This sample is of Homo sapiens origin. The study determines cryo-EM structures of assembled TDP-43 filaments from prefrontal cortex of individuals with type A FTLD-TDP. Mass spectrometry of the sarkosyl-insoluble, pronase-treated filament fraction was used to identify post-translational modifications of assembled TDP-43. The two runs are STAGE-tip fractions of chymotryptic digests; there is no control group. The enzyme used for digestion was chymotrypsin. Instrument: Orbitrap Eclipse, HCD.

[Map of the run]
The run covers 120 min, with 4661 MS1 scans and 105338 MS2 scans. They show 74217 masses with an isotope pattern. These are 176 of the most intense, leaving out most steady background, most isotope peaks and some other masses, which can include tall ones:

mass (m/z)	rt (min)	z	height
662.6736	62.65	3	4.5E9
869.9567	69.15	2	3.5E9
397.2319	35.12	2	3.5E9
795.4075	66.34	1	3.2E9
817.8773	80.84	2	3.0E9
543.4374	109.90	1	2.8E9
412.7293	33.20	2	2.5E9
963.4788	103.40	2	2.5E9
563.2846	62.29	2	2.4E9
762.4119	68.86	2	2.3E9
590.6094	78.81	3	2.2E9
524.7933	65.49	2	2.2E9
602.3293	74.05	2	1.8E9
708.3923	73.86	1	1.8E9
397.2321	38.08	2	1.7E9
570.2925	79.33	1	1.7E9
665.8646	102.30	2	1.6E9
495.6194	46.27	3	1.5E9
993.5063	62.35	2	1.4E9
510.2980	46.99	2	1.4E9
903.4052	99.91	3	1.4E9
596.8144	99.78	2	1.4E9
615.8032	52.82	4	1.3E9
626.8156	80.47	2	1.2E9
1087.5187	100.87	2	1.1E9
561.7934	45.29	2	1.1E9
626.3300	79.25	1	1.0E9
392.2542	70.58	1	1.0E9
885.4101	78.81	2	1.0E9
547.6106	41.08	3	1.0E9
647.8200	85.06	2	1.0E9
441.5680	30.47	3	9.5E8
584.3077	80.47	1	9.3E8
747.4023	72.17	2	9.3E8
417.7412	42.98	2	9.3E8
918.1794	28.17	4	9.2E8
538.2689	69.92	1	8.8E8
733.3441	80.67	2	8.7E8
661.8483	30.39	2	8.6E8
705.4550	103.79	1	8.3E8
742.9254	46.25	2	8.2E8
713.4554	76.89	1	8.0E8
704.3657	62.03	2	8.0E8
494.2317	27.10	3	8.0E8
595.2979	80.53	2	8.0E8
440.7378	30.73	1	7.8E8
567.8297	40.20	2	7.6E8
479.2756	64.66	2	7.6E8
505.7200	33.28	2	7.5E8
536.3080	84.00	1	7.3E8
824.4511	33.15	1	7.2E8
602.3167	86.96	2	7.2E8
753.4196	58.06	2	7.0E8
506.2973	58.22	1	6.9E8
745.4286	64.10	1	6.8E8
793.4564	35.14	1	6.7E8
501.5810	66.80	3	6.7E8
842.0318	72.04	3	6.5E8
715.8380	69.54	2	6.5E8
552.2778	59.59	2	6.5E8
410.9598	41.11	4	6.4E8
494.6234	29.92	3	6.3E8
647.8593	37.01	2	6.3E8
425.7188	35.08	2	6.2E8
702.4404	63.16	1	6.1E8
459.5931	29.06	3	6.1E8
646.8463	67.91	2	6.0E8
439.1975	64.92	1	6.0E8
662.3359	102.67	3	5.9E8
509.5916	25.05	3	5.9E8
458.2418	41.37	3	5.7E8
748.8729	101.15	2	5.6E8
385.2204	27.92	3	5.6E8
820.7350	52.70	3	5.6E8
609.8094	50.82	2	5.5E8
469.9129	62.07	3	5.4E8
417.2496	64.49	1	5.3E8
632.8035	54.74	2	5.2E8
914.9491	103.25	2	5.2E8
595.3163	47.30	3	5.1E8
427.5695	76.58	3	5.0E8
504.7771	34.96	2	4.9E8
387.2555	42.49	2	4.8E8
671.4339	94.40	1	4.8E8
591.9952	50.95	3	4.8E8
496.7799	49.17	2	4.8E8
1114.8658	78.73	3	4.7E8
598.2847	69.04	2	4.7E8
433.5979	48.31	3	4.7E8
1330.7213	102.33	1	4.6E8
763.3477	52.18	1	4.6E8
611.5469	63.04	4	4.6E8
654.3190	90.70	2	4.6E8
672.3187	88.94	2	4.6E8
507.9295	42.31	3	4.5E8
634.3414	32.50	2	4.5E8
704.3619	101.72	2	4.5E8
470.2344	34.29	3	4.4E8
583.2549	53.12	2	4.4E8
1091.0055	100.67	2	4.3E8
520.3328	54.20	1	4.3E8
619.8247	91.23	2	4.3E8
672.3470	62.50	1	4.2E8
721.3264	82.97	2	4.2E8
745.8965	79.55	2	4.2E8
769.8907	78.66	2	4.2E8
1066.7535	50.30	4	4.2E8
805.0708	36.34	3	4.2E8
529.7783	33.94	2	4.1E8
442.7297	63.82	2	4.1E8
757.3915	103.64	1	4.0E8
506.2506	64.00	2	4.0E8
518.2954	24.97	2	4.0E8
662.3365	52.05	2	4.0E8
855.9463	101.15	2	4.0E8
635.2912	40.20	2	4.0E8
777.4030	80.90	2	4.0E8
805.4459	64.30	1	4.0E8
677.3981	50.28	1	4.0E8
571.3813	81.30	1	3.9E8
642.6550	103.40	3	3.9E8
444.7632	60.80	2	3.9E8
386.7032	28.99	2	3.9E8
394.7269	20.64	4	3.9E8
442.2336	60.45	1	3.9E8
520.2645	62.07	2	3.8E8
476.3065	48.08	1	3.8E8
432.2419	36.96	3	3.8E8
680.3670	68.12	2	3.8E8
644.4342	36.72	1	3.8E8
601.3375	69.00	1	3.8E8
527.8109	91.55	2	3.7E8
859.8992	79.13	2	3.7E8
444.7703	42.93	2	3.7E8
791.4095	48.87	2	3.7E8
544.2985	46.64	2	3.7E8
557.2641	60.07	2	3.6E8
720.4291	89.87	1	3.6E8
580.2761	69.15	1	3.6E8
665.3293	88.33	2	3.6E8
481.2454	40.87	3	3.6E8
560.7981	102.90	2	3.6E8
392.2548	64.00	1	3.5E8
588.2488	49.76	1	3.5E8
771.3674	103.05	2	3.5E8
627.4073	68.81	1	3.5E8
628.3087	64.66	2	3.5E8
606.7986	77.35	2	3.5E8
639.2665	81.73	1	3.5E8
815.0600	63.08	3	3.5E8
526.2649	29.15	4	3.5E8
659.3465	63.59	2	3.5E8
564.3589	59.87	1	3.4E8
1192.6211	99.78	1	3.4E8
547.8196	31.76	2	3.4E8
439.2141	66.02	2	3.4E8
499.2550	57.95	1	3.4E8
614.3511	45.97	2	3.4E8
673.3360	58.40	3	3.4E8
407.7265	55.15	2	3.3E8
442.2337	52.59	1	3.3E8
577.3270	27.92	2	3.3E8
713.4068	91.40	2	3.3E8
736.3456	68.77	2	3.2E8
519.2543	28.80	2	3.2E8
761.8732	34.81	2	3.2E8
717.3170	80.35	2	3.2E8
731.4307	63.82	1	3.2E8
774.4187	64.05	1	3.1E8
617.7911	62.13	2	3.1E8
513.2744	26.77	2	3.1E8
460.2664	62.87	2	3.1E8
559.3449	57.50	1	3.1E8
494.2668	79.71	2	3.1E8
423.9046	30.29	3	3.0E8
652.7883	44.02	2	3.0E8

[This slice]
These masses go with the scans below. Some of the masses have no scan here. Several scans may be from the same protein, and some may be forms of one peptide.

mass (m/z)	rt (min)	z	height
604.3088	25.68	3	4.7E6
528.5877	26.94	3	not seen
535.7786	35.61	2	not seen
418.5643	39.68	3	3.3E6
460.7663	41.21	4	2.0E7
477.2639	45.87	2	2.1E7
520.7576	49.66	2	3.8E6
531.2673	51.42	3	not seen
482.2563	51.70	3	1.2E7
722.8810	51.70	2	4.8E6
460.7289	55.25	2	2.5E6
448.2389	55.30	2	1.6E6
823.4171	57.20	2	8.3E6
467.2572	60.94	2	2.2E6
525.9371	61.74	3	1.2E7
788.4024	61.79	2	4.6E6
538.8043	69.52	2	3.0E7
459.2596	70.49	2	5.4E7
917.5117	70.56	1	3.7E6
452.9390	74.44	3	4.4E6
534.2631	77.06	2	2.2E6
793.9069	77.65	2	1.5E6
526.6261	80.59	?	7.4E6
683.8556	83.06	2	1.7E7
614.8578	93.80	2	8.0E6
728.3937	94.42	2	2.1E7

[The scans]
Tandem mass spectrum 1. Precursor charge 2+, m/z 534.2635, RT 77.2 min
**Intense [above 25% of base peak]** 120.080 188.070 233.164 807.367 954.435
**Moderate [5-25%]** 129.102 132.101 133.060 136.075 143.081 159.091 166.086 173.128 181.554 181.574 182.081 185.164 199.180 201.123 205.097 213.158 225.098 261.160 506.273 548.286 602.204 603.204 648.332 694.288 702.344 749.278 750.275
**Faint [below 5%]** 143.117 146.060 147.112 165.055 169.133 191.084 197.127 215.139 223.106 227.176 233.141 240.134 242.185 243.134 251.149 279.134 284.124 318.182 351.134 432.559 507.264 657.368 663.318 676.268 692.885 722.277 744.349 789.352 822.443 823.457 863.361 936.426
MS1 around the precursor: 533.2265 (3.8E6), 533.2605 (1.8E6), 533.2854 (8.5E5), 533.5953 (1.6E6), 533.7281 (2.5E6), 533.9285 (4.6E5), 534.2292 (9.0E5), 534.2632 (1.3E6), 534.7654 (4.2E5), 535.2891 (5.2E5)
Match: LFGSDRMEL
Assignment confidence: secure
Protein: Glutathione S-transferase kappa 1 (GSTK1, Q9Y2Q3)
Ions assigned: imm. F 120.080; y1 132.101; FG internal 205.097; a2 233.164; y2-H2O 243.134; b2 261.160; b3 318.182; y4 548.286; y5 663.318; y7-H2O 789.352; b8 936.426; y8 954.435

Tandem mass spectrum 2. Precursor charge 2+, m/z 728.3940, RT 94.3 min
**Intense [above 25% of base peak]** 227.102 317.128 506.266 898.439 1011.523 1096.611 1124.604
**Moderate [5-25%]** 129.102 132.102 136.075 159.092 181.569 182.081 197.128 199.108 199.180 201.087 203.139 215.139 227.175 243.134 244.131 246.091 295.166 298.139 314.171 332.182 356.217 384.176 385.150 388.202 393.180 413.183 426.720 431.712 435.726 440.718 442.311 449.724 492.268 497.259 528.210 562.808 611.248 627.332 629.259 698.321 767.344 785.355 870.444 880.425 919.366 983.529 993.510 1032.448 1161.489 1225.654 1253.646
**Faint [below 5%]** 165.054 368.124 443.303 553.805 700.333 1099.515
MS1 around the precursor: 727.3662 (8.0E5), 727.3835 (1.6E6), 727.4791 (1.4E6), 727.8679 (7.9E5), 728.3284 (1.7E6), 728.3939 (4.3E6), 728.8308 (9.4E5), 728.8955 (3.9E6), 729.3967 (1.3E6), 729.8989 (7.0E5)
Match: EGRGPGGSSLLIEAL
Assignment confidence: secure
Protein: Translational activator of cytochrome c oxidase 1 (TACO1, Q9BSH4)
Ions assigned: y1 132.102; LL-CO internal 199.180; EA internal 201.087; y2 203.139; IE-CO internal 215.139; LL internal 227.175; IE internal 243.134; y3-H2O 314.171; y3 332.182; LIE internal 356.217; b9-H2O²⁺ 384.176; b9²⁺ 393.180; b10-H2O²⁺ 440.718; b10²⁺ 449.724; b11-H2O²⁺ 497.259; b11²⁺ 506.266; b12-H2O²⁺ 553.805; b12²⁺ 562.808; b13²⁺ 627.332; b8 698.321; b9-H2O 767.344; b9 785.355; a10 870.444; b10-H2O 880.425; b10 898.439; a11 983.529; b11-H2O 993.510; b11 1011.523; a12 1096.611; b12 1124.604; a13 1225.654; b13 1253.646

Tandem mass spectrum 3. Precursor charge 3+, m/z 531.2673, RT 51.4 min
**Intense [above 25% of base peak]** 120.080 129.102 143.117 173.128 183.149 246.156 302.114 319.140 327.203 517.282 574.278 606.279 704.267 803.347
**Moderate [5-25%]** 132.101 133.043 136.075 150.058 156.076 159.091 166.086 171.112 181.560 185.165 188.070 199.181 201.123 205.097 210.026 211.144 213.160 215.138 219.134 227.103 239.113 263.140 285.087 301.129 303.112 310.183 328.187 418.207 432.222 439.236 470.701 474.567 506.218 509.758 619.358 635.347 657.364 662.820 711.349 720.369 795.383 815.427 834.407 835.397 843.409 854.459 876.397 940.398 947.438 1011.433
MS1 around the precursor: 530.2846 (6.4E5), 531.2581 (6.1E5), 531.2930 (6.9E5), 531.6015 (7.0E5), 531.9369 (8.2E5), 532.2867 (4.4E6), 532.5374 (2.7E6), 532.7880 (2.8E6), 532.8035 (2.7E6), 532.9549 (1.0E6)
Match: GLPITVAHVDGQTH(+15.99)M
Assignment confidence: uncertain
Lower-ranked matches: GLPITVAHVDGQTHM(+15.99) (uncertain)
Protein: Glutathione S-transferase kappa 1 (GSTK1, Q9Y2Q3)
Ions assigned (first sequence): a2 143.117; y1 150.058; b2 171.112; y2 303.112; y8²⁺ 470.701; y13³⁺ 474.567; y9²⁺ 506.218; y11²⁺ 606.279; PITVAH internal 619.358; y12²⁺ 662.820; y6 704.267; y13²⁺ 711.349; y7 803.347; y8 940.398; y9 1011.433

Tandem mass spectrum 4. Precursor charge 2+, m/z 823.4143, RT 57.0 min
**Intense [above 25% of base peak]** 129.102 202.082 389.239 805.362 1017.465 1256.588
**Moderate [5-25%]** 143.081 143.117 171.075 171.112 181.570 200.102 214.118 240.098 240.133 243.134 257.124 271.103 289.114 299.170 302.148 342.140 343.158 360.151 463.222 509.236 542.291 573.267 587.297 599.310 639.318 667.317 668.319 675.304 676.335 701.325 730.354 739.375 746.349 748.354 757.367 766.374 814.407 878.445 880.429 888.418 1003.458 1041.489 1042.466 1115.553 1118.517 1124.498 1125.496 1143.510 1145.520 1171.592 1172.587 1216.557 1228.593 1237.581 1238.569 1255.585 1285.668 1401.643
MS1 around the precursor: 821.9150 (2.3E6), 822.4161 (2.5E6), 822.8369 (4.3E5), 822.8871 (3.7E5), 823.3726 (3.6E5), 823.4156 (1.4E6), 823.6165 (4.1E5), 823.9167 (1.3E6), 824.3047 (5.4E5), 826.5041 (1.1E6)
Match: AAAEKAGMSAEQAQGLL
Assignment confidence: secure
Protein: Glutathione S-transferase kappa 1 (GSTK1, Q9Y2Q3)
Ions assigned: b2 143.081; b3 214.118; AQG internal 257.124; QGL internal 299.170; b4 343.158; b11²⁺ 509.236; b6 542.291; b12²⁺ 573.267; b7 599.310; b15²⁺ 701.325; b8 730.354; prec-H2O²⁺ 814.407; b10 888.418; b11 1017.465; b12 1145.520; b13 1216.557; y13-H2O 1285.668; b15 1401.643

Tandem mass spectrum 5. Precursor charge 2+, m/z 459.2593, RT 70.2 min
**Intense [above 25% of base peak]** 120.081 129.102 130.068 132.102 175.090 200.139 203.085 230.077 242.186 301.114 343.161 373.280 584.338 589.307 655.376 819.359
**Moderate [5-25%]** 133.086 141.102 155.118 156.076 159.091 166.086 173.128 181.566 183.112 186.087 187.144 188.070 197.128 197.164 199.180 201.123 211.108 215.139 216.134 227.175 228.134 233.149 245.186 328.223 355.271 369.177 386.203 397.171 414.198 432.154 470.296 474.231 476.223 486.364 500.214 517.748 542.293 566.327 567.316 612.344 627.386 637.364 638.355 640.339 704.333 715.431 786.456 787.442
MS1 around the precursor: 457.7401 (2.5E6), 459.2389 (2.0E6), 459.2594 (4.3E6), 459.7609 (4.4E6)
Match: MANDLKLL
Assignment confidence: secure
Protein: Glutathione S-transferase kappa 1 (GSTK1, Q9Y2Q3)
Ions assigned: y1 132.102; a2 175.090; b2 203.085; y2-H2O 227.175; y2 245.186; AND internal 301.114; NDL internal 343.161; y3-H2O 355.271; y3 373.280; ANDL internal 414.198; b4 432.154; DLKL internal 470.296; y4 486.364; y6 715.431

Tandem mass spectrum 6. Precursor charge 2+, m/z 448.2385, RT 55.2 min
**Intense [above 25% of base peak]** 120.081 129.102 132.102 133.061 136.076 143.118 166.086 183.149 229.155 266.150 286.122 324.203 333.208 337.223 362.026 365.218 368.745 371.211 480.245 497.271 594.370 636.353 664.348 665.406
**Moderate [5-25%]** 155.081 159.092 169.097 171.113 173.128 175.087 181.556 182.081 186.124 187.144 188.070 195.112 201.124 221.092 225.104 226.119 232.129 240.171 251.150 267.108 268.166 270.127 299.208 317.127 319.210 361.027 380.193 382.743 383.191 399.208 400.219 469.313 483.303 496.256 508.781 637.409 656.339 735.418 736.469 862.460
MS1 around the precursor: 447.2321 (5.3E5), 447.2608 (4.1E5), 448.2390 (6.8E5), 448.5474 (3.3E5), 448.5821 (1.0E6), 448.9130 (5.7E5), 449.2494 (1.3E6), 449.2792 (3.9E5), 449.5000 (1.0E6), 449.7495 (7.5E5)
Match: MGPIPPAVN
Assignment confidence: secure
Protein: Glutathione S-transferase kappa 1 (GSTK1, Q9Y2Q3)
Ions assigned: y1 133.061; y2 232.129; PPA internal 266.150; GPI internal 268.166; b3 286.122; GPIP internal 365.218; a4 371.211; y4-NH3 383.191; b4 399.208; y4 400.219; y5-NH3 480.245; b5 496.256; y5 497.271; a7 636.353; b7 664.348

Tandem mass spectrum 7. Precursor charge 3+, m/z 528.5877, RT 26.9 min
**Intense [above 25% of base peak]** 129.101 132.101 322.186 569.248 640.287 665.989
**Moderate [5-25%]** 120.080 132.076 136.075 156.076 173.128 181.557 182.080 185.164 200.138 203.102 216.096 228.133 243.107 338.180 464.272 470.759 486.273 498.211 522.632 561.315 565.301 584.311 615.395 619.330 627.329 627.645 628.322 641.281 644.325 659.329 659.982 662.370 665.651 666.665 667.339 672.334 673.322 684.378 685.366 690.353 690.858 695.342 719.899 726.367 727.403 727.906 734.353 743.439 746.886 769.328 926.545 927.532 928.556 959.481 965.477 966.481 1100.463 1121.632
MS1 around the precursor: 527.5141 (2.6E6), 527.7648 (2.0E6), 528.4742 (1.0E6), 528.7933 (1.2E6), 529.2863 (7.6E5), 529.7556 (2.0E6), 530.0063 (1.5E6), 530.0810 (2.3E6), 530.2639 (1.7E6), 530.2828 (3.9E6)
Match: NQLKETTEAAC(+57.02)RY
Assignment confidence: secure
Protein: Glutathione S-transferase kappa 1 (GSTK1, Q9Y2Q3)
Ions assigned: imm. Y 136.075; y1 182.080; b2 243.107; y2 338.180; y3 498.211; y4 569.248; y5 640.287; y6 769.328; y9 1100.463

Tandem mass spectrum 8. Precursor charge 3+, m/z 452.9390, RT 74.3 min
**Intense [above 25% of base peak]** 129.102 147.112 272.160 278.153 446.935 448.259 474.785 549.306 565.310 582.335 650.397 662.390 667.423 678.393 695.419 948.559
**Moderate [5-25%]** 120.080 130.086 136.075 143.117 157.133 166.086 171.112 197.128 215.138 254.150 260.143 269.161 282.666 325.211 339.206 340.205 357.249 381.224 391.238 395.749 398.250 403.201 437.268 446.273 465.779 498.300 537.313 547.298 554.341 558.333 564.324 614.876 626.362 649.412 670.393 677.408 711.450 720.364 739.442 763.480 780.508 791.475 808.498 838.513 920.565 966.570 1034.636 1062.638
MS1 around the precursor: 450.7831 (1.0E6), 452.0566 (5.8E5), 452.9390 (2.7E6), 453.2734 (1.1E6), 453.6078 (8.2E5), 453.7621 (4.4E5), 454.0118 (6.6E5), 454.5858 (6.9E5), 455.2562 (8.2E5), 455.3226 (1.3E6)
Match: QLRPSLITGIMK
Assignment confidence: secure
Protein: Glutathione S-transferase kappa 1 (GSTK1, Q9Y2Q3)
Ions assigned: y1-H2O 129.102; y1-NH3 130.086; GI-CO internal 143.117; y1 147.112; GI internal 171.112; IT-H2O internal 197.128; IT internal 215.138; ITG-H2O internal 254.150; y2-H2O 260.143; ITG internal 272.160; y2 278.153; b5-H2O²⁺ 282.666; b6-H2O²⁺ 339.206; b3-NH3 381.224; y3 391.238; b7-H2O²⁺ 395.749; b3 398.250; TGIM internal 403.201; b8-H2O²⁺ 446.273; prec-H2O³⁺ 446.935; y4 448.259; b9-H2O²⁺ 474.785; y5 549.306; a5 554.341; y10²⁺ 558.333; b5-H2O 564.324; b5-NH3 565.310; b5 582.335; y11²⁺ 614.876; y6 662.390; a6 667.423; b6-H2O 677.408; b6-NH3 678.393; b6 695.419; a7 780.508; b7-NH3 791.475; b7 808.498; b9-H2O 948.559; b9 966.570; b10-NH3 1062.638

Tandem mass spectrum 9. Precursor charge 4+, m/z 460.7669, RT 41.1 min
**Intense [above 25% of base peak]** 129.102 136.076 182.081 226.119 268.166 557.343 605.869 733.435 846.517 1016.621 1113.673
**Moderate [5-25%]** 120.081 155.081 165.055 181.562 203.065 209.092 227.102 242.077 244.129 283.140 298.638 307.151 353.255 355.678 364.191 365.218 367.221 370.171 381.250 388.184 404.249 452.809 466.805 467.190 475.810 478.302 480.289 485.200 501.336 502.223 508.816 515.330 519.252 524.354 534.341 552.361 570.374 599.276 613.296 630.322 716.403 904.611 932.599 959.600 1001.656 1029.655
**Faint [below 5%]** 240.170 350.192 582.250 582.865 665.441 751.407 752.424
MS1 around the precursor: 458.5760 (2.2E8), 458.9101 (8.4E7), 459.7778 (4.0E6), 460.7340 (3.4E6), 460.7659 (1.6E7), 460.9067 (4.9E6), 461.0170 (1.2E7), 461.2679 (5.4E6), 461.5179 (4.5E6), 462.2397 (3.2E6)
Match: KDSGNKPPGLLPRKGLY
Assignment confidence: secure
Protein: Glutathione S-transferase kappa 1 (GSTK1, Q9Y2Q3)
Ions assigned: imm. Y 136.076; PG internal 155.081; y1 182.081; DS internal 203.065; b2-H2O 226.119; b2-NH3 227.102; b2 244.129; PGL internal 268.166; b6-NH3²⁺ 307.151; b7-NH3²⁺ 355.678; b7²⁺ 364.191; PPGL internal 365.218; y6²⁺ 367.221; b4-H2O 370.171; PGLL internal 381.250; b4 388.184; y11³⁺ 404.249; PPGLL internal 478.302; y4 480.289; b5-NH3 485.200; b5 502.223; y9²⁺ 508.816; PRKGL internal 552.361; y10²⁺ 557.343; y11²⁺ 605.869; b6-NH3 613.296; b6 630.322; y6-NH3 716.403; y6 733.435; y7 846.517; y8 959.600; y9 1016.621; y10 1113.673

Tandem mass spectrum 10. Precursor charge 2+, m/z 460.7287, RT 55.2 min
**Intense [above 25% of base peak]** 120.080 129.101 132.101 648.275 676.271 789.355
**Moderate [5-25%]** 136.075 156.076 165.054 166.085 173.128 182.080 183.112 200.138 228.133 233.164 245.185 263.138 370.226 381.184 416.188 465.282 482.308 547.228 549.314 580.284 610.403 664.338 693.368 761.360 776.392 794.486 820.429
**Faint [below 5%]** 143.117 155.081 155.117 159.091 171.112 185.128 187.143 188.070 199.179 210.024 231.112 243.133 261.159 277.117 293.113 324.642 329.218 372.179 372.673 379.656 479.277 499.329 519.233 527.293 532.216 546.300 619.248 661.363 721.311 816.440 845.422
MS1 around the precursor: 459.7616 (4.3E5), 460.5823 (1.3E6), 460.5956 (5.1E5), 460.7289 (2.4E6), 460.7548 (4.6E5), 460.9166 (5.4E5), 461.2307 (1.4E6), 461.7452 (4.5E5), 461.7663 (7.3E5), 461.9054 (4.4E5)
Match: GSDRMELL
Assignment confidence: secure
Protein: Glutathione S-transferase kappa 1 (GSTK1, Q9Y2Q3)
Ions assigned: y1 132.101; y2 245.185; b4 416.188; a5 519.233; DRME internal 532.216; b5 547.228; a6 648.275; y5 661.363; b6 676.271; a7 761.360; y6 776.392; b7 789.355; y7-H2O 845.422

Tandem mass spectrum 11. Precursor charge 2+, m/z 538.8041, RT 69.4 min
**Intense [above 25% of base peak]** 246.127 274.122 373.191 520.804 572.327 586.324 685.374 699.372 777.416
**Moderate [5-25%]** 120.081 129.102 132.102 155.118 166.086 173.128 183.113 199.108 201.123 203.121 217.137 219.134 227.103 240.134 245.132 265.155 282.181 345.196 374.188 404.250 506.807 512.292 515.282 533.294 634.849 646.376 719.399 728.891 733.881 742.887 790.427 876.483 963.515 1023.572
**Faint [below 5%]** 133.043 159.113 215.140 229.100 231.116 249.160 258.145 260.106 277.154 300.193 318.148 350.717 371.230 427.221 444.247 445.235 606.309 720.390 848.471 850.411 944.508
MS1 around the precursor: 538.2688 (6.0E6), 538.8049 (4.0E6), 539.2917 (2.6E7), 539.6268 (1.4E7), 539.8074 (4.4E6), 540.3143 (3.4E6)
Match: LSVMLEKGSL
Assignment confidence: secure
Protein: Glutathione S-transferase kappa 1 (GSTK1, Q9Y2Q3)
Ions assigned: y1 132.102; a2 173.128; b2-H2O 183.113; b2 201.123; y2 219.134; y3-H2O 258.145; b3-H2O 282.181; b3 300.193; SVM internal 318.148; LEK internal 371.230; y4 404.250; y5-H2O 515.282; y5 533.294; y6 646.376; y7 777.416; y8 876.483; y9 963.515

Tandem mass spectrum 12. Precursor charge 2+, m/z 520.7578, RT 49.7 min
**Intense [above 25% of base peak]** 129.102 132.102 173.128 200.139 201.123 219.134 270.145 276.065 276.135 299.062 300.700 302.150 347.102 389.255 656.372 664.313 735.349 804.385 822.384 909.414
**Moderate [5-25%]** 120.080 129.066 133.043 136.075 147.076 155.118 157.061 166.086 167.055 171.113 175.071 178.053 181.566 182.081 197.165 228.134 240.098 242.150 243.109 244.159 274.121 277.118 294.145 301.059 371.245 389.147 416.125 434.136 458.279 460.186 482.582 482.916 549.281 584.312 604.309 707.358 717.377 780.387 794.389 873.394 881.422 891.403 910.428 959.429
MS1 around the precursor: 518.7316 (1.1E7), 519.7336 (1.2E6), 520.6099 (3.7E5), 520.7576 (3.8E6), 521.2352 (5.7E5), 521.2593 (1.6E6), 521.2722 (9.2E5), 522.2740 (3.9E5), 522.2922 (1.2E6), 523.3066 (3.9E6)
Match: KFIC(+57.02)DASSL
Assignment confidence: secure
Protein: Translational activator of cytochrome c oxidase 1 (TACO1, Q9BSH4)
Ions assigned: imm. F 120.080; y1 132.102; imm. C(cam) 133.043; y2-H2O 201.123; y2 219.134; C(+57.02)DA internal 347.102; b3-H2O 371.245; IC(+57.02)D internal 389.147; b3 389.255; C(+57.02)DAS internal 434.136; IC(+57.02)DA internal 460.186; b4 549.281; b5 664.313; a6 707.358; b6 735.349; a7 794.389; b7 822.384; a8 881.422; b8-H2O 891.403; b8 909.414

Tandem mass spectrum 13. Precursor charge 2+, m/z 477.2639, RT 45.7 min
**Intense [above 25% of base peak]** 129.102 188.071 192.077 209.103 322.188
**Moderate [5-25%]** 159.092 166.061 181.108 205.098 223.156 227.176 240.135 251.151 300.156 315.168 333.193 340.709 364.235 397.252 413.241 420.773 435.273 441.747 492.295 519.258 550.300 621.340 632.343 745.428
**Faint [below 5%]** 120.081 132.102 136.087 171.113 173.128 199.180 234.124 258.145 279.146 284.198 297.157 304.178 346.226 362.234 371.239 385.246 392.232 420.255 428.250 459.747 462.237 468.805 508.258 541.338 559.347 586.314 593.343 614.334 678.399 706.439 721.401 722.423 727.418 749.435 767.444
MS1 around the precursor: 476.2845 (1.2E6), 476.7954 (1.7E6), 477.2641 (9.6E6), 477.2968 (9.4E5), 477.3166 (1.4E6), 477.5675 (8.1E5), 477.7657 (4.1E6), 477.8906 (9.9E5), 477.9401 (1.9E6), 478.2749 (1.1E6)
Match: AHLLGEKW
Assignment confidence: secure
Protein: Glutathione S-transferase kappa 1 (GSTK1, Q9Y2Q3)
Ions assigned: imm. W 159.092; LG internal 171.113; a2 181.108; LL-CO internal 199.180; y1 205.098; b2 209.103; HL-CO internal 223.156; LL internal 227.176; EK-H2O internal 240.135; HL internal 251.151; EK internal 258.145; LLG internal 284.198; GEK-H2O internal 297.157; LGE internal 300.156; b3-H2O 304.178; GEK internal 315.168; b3 322.188; y2 333.193; HLL internal 364.235; LLGE internal 413.241; LGEK internal 428.250; b4 435.273; y7²⁺ 441.747; y3 462.237; b5 492.295; y4 519.258; a6 593.343; y5-H2O 614.334; b6 621.340; y5 632.343; y6-H2O 727.418; y6 745.428; b7 749.435

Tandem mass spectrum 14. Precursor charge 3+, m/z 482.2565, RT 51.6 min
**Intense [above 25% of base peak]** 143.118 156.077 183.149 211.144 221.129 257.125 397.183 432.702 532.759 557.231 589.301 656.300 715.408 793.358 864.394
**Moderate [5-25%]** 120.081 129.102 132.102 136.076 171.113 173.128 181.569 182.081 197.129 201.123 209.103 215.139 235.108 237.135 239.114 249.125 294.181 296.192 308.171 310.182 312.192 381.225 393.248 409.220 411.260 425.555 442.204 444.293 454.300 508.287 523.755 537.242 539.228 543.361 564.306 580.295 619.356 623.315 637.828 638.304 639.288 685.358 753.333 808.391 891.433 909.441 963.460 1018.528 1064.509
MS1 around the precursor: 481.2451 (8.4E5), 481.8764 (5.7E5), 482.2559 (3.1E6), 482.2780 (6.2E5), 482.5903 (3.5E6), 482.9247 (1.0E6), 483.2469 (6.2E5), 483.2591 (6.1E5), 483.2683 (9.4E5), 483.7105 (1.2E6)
Match: GLPITVAHVDGQTH
Assignment confidence: secure
Protein: Glutathione S-transferase kappa 1 (GSTK1, Q9Y2Q3)
Ions assigned: a2 143.118; y1 156.077; b2 171.113; TV-CO internal 173.128; LP-CO internal 183.149; IT-H2O internal 197.129; TV internal 201.123; AH internal 209.103; LP internal 211.144; IT internal 215.139; HV internal 237.135; y2-H2O 239.114; y2 257.125; PIT-H2O internal 294.181; VAH internal 308.171; PIT internal 312.192; y7²⁺ 397.183; TVAH internal 409.220; PITV internal 411.260; y12³⁺ 425.555; y8²⁺ 432.702; y4 442.204; y10-H2O²⁺ 523.755; y10²⁺ 532.759; y5 557.231; y11-H2O²⁺ 580.295; y11²⁺ 589.301; PITVAH internal 619.356; y12²⁺ 637.828; y6 656.300; y13-H2O²⁺ 685.358; y7 793.358; y8 864.394; y9 963.460; y10 1064.509

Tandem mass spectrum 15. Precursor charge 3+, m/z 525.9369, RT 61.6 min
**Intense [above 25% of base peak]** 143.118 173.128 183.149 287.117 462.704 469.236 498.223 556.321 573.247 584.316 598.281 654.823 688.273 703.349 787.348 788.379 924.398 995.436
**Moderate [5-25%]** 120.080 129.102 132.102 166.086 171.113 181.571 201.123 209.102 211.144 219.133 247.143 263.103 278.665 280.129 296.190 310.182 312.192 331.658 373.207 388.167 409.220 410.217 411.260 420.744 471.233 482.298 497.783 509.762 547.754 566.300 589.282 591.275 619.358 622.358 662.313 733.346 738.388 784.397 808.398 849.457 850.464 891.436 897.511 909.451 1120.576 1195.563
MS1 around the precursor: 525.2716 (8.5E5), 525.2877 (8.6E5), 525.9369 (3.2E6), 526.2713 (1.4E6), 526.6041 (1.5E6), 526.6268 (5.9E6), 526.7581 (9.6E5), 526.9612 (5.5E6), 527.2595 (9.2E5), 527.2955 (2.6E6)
Relative to scan 14, this peptide measures about 131.04 Da heavier. Shared peaks include scan 14's b2. Shifted by that mass: scan 14's y1 to 287.117 (y2 here), y2 to 388.167 (y3 here), y4 to 573.247 (y5 here), y5 to 688.273 (y6 here), y6 to 787.348 (y7 here).
Match: GLPITVAHVDGQTHM
Assignment confidence: secure
Protein: Glutathione S-transferase kappa 1 (GSTK1, Q9Y2Q3)
Ions assigned: a2 143.118; b2 171.113; TV-CO internal 173.128; LP-CO internal 183.149; TV internal 201.123; AH internal 209.102; LP internal 211.144; y2 287.117; PIT internal 312.192; y3 388.167; TVAH internal 409.220; PITV internal 411.260; y8²⁺ 462.704; y13³⁺ 469.236; b5 482.298; y9²⁺ 498.223; y10²⁺ 547.754; y5 573.247; y11-H2O²⁺ 589.282; y11²⁺ 598.281; PITVAH internal 619.358; y12²⁺ 654.823; y6 688.273; y13²⁺ 703.349; y7 787.348; y8 924.398; y9 995.436; y11 1195.563

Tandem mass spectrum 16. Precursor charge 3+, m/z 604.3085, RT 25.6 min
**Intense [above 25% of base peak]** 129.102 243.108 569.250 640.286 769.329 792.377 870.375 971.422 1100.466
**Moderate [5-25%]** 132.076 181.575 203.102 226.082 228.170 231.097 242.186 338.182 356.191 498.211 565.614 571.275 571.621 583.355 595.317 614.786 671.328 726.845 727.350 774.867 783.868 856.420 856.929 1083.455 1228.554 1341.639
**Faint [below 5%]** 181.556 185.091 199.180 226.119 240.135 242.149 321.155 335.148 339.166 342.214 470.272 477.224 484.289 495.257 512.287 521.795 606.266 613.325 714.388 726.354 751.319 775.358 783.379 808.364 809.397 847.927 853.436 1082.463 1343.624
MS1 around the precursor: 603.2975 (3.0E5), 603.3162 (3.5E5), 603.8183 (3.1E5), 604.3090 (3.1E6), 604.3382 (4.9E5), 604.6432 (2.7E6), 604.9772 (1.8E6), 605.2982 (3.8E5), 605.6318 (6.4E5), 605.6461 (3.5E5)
Relative to scan 7, the neutral mass is about 227.16 Da heavier. The peaks in common include scan 7's y2, y3, y4, y5, y6 and y9. Moved by the same mass: scan 7's b2 to 470.272 (b4 here).
Match: VKNQLKETTEAAC(+57.02)RY
Assignment confidence: secure
Protein: Glutathione S-transferase kappa 1 (GSTK1, Q9Y2Q3)
Ions assigned: TT-H2O internal 185.091; TT internal 203.102; b2 228.170; ET internal 231.097; QL internal 242.149; LK internal 242.186; NQ internal 243.108; y2-NH3 321.155; y2 338.182; b3 342.214; NQL internal 356.191; b4 470.272; KNQL internal 484.289; y3 498.211; b9²⁺ 521.795; y4 569.250; b5 583.355; y10-NH3²⁺ 606.266; b11-NH3²⁺ 613.325; y10²⁺ 614.786; y5 640.286; y11²⁺ 671.328; y12-H2O²⁺ 726.354; y12-NH3²⁺ 726.845; y12-NH3²⁺ isotope 727.350; y6-H2O 751.319; y6 769.329; y13-H2O²⁺ 783.379; y13-NH3²⁺ 783.868; y13²⁺ 792.377; y14²⁺ 856.420; y14²⁺ isotope 856.929; y7 870.375; y8 971.422; y9-H2O 1082.463; y9 1100.466; y10 1228.554; y11 1341.639

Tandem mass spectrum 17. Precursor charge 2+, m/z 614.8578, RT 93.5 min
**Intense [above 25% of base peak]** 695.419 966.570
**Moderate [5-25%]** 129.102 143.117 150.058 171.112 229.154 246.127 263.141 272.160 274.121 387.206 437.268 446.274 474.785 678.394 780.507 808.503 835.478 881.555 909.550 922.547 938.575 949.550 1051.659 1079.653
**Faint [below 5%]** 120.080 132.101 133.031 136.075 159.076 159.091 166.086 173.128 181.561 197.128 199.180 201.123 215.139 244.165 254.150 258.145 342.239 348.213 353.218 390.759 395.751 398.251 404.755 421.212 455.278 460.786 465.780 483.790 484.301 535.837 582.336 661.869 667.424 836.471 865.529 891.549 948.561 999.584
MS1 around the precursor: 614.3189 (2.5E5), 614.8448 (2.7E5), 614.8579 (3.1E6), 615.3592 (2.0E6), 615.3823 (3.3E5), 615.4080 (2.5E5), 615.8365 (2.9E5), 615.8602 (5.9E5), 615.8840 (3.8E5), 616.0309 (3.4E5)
Compared with scan 8, this peptide measures about 128.09 Da lighter. Recurring here: that scan's b3, b5, b6, b7 and b9. Moved by the same mass: that scan's y2 to 150.058 (y1 here), y3 to 263.141 (y2 here), y5 to 421.212 (y4 here).
Match: QLRPSLITGIM
Assignment confidence: secure
Protein: Glutathione S-transferase kappa 1 (GSTK1, Q9Y2Q3)
Ions assigned: GI-CO internal 143.117; y1 150.058; TG internal 159.076; GI internal 171.112; SL-CO internal 173.128; IT-H2O internal 197.128; SL internal 201.123; IT internal 215.139; ITG-H2O internal 254.150; y2 263.141; ITG internal 272.160; b6²⁺ 348.213; b7-H2O²⁺ 395.751; b3 398.251; b7²⁺ 404.755; y4 421.212; b8-H2O²⁺ 446.274; b8²⁺ 455.278; b9-H2O²⁺ 474.785; b9²⁺ 483.790; b5 582.336; a6 667.424; b6-NH3 678.394; b6 695.419; a7 780.507; b7 808.503; a8 881.555; b8 909.550; a9 938.575; b9-H2O 948.561; b9-NH3 949.550; b9 966.570; a10 1051.659; b10 1079.653

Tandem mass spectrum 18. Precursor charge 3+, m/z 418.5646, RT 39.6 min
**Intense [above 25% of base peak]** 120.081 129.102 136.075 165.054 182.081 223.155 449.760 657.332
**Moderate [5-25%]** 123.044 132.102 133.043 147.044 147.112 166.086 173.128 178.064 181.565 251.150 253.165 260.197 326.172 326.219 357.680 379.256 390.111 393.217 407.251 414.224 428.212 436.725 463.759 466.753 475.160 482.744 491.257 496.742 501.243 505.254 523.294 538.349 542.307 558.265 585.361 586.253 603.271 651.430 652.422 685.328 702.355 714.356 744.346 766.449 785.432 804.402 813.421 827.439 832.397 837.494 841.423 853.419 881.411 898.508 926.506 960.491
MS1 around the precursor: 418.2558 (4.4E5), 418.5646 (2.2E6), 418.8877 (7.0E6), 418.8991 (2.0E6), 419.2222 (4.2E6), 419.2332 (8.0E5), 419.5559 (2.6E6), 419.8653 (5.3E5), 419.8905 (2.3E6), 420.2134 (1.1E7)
Match: KC(+57.02)QADIRHIL
Assignment confidence: probable
Protein: Translational activator of cytochrome c oxidase 1 (TACO1, Q9BSH4)
Ions assigned: y1 132.102; imm. C(cam) 133.043; y5²⁺ 326.219; b7-NH3²⁺ 428.212; b7²⁺ 436.725; b8-NH3²⁺ 496.742; b8²⁺ 505.254; y4 538.349; y5 651.430; y6 766.449; y7 837.494

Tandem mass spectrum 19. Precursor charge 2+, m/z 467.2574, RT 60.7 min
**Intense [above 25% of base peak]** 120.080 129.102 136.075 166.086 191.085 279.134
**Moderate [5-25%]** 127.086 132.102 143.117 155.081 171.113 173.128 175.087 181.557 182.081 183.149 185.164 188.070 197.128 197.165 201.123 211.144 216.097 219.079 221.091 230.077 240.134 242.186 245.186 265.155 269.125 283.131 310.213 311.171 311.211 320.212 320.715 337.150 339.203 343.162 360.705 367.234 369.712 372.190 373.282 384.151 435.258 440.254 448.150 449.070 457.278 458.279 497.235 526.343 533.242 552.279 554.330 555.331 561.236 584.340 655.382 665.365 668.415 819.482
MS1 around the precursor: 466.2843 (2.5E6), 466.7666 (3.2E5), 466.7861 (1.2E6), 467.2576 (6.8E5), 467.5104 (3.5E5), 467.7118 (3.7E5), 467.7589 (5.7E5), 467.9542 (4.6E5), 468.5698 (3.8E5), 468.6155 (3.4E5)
Relative to scan 5, the neutral mass is about 16.00 Da heavier. The peaks in common include scan 5's y1, y2 and y3. Shifted by that mass: that scan's b2 to 219.079, b4 to 448.150.
Match: M(+15.99)ANDLKLL
Assignment confidence: probable
Protein: Glutathione S-transferase kappa 1 (GSTK1, Q9Y2Q3)
Ions assigned: y1 132.102; b2-CH4SO 155.081; a2 191.085; b2 219.079; y2 245.186; b3-CH4SO 269.125; y3 373.282; b4-CH4SO 384.151; prec-CH4SO²⁺ 435.258; b4 448.150; b5-CH4SO 497.235; a5 533.242; b5 561.236

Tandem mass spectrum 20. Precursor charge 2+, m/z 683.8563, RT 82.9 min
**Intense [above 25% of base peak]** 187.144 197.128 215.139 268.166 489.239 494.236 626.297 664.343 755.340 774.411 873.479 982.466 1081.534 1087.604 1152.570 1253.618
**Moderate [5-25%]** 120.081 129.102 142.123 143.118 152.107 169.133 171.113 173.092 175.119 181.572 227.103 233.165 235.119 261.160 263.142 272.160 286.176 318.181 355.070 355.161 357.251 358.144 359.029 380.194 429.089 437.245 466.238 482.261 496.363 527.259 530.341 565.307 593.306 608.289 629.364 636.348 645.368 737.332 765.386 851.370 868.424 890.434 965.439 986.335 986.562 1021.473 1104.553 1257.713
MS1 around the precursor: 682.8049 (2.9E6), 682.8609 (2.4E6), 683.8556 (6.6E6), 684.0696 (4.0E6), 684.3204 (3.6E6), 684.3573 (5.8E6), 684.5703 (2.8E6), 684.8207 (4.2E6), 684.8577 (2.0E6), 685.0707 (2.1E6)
Match: LTAVNLEHPEML
Assignment confidence: secure
Protein: Glutathione S-transferase kappa 1 (GSTK1, Q9Y2Q3)
Ions assigned: AV-CO internal 143.118; AV internal 171.113; TA internal 173.092; a2 187.144; b2-H2O 197.128; b2 215.139; PE internal 227.103; HP internal 235.119; y2 263.142; b3-H2O 268.166; TAV internal 272.160; b3 286.176; PEM internal 358.144; LEH internal 380.194; b5-NH3 482.261; y4 489.239; NLEH internal 494.236; y5-H2O 608.289; y5 626.297; y6-H2O 737.332; y6 755.340; y7 868.424; y8-NH3 965.439; y8 982.466; y9 1081.534; y10 1152.570; y11 1253.618

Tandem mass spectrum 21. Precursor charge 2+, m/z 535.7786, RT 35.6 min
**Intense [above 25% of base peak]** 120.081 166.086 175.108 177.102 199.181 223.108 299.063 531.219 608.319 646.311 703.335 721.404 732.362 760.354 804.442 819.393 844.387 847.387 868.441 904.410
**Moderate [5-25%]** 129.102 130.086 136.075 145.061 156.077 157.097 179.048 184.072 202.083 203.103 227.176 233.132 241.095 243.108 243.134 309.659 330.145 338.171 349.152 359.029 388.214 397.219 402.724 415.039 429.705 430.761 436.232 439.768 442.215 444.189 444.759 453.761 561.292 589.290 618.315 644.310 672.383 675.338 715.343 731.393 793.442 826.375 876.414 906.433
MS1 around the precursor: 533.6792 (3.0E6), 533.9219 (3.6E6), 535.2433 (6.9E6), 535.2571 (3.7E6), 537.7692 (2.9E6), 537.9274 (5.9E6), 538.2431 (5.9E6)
Match: LIEALSNSSH
Assignment confidence: secure
Protein: Translational activator of cytochrome c oxidase 1 (TACO1, Q9BSH4)
Ions assigned: y1 156.077; a2 199.181; b2 227.176; y2 243.108; y3 330.145; y4 444.189; y5 531.219; y6 644.310; y7 715.343; y8-H2O 826.375; y8 844.387

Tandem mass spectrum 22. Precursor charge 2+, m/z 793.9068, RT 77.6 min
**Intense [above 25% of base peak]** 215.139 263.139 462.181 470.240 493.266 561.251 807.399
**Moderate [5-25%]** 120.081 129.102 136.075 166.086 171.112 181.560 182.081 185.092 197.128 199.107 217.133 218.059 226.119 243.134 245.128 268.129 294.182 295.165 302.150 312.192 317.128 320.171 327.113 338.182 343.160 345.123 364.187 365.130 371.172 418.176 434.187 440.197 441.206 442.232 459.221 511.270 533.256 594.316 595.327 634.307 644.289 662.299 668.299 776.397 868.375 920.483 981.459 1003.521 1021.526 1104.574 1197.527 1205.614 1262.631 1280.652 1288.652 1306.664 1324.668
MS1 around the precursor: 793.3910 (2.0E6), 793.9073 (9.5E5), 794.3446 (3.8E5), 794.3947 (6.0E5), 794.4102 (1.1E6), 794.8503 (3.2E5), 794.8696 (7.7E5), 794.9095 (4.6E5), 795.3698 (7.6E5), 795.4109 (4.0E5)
Match: SIHPDTGVITTTTPF
Assignment confidence: secure
Protein: Desmocollin-1 (DSC1, Q08554)
Ions assigned: imm. F 120.081; y1 166.086; y2-H2O 245.128; y2 263.139; b3-H2O 320.171; b3 338.182; y3 364.187; b10²⁺ 511.270; b8 807.399; b9 920.483; b10-H2O 1003.521; b10 1021.526; b11-H2O 1104.574; b12-H2O 1205.614; b13-H2O 1306.664; b13 1324.668

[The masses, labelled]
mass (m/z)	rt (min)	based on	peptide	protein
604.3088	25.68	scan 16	VKNQLKETTEAAC(+57.02)RY	GSTK1
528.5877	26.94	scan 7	NQLKETTEAAC(+57.02)RY	GSTK1
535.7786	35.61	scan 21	LIEALSNSSH	TACO1
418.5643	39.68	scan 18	KC(+57.02)QADIRHIL	TACO1
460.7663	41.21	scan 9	KDSGNKPPGLLPRKGLY	GSTK1
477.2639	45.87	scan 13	AHLLGEKW	GSTK1
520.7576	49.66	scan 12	KFIC(+57.02)DASSL	TACO1
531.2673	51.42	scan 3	GLPITVAHVDGQTH(+15.99)M (site uncertain)	GSTK1
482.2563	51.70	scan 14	GLPITVAHVDGQTH	GSTK1
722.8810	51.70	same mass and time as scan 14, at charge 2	GLPITVAHVDGQTH	GSTK1
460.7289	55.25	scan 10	GSDRMELL	GSTK1
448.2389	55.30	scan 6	MGPIPPAVN	GSTK1
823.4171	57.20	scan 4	AAAEKAGMSAEQAQGLL	GSTK1
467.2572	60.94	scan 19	M(+15.99)ANDLKLL	GSTK1
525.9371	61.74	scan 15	GLPITVAHVDGQTHM	GSTK1
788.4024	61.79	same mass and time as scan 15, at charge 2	GLPITVAHVDGQTHM	GSTK1
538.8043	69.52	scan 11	LSVMLEKGSL	GSTK1
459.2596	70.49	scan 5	MANDLKLL	GSTK1
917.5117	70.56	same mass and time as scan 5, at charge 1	MANDLKLL	GSTK1
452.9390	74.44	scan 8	QLRPSLITGIMK	GSTK1
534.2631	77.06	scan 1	LFGSDRMEL	GSTK1
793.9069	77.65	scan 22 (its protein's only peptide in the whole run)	SIHPDTGVITTTTPF	DSC1 (rests on one peptide)
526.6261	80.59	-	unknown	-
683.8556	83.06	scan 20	LTAVNLEHPEML	GSTK1
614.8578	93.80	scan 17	QLRPSLITGIM	GSTK1
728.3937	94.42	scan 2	EGRGPGGSSLLIEAL	TACO1

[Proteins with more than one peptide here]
- Scans 1, 3, 4, 5, 6, 7, 8, 9, 10, 11, 13, 14, 15, 16, 17, 19 and 20: 15 peptides of Glutathione S-transferase kappa 1 (GSTK1, Q9Y2Q3). These scans cover residues 38-73, 88-97, 103-114, 140-156, 164-178 and 182-223 of its 226 residues.
- Scans 2, 12, 18 and 21: 4 peptides of Translational activator of cytochrome c oxidase 1 (TACO1, Q9BSH4). These scans cover residues 139-168 and 231-239 of its 297 residues.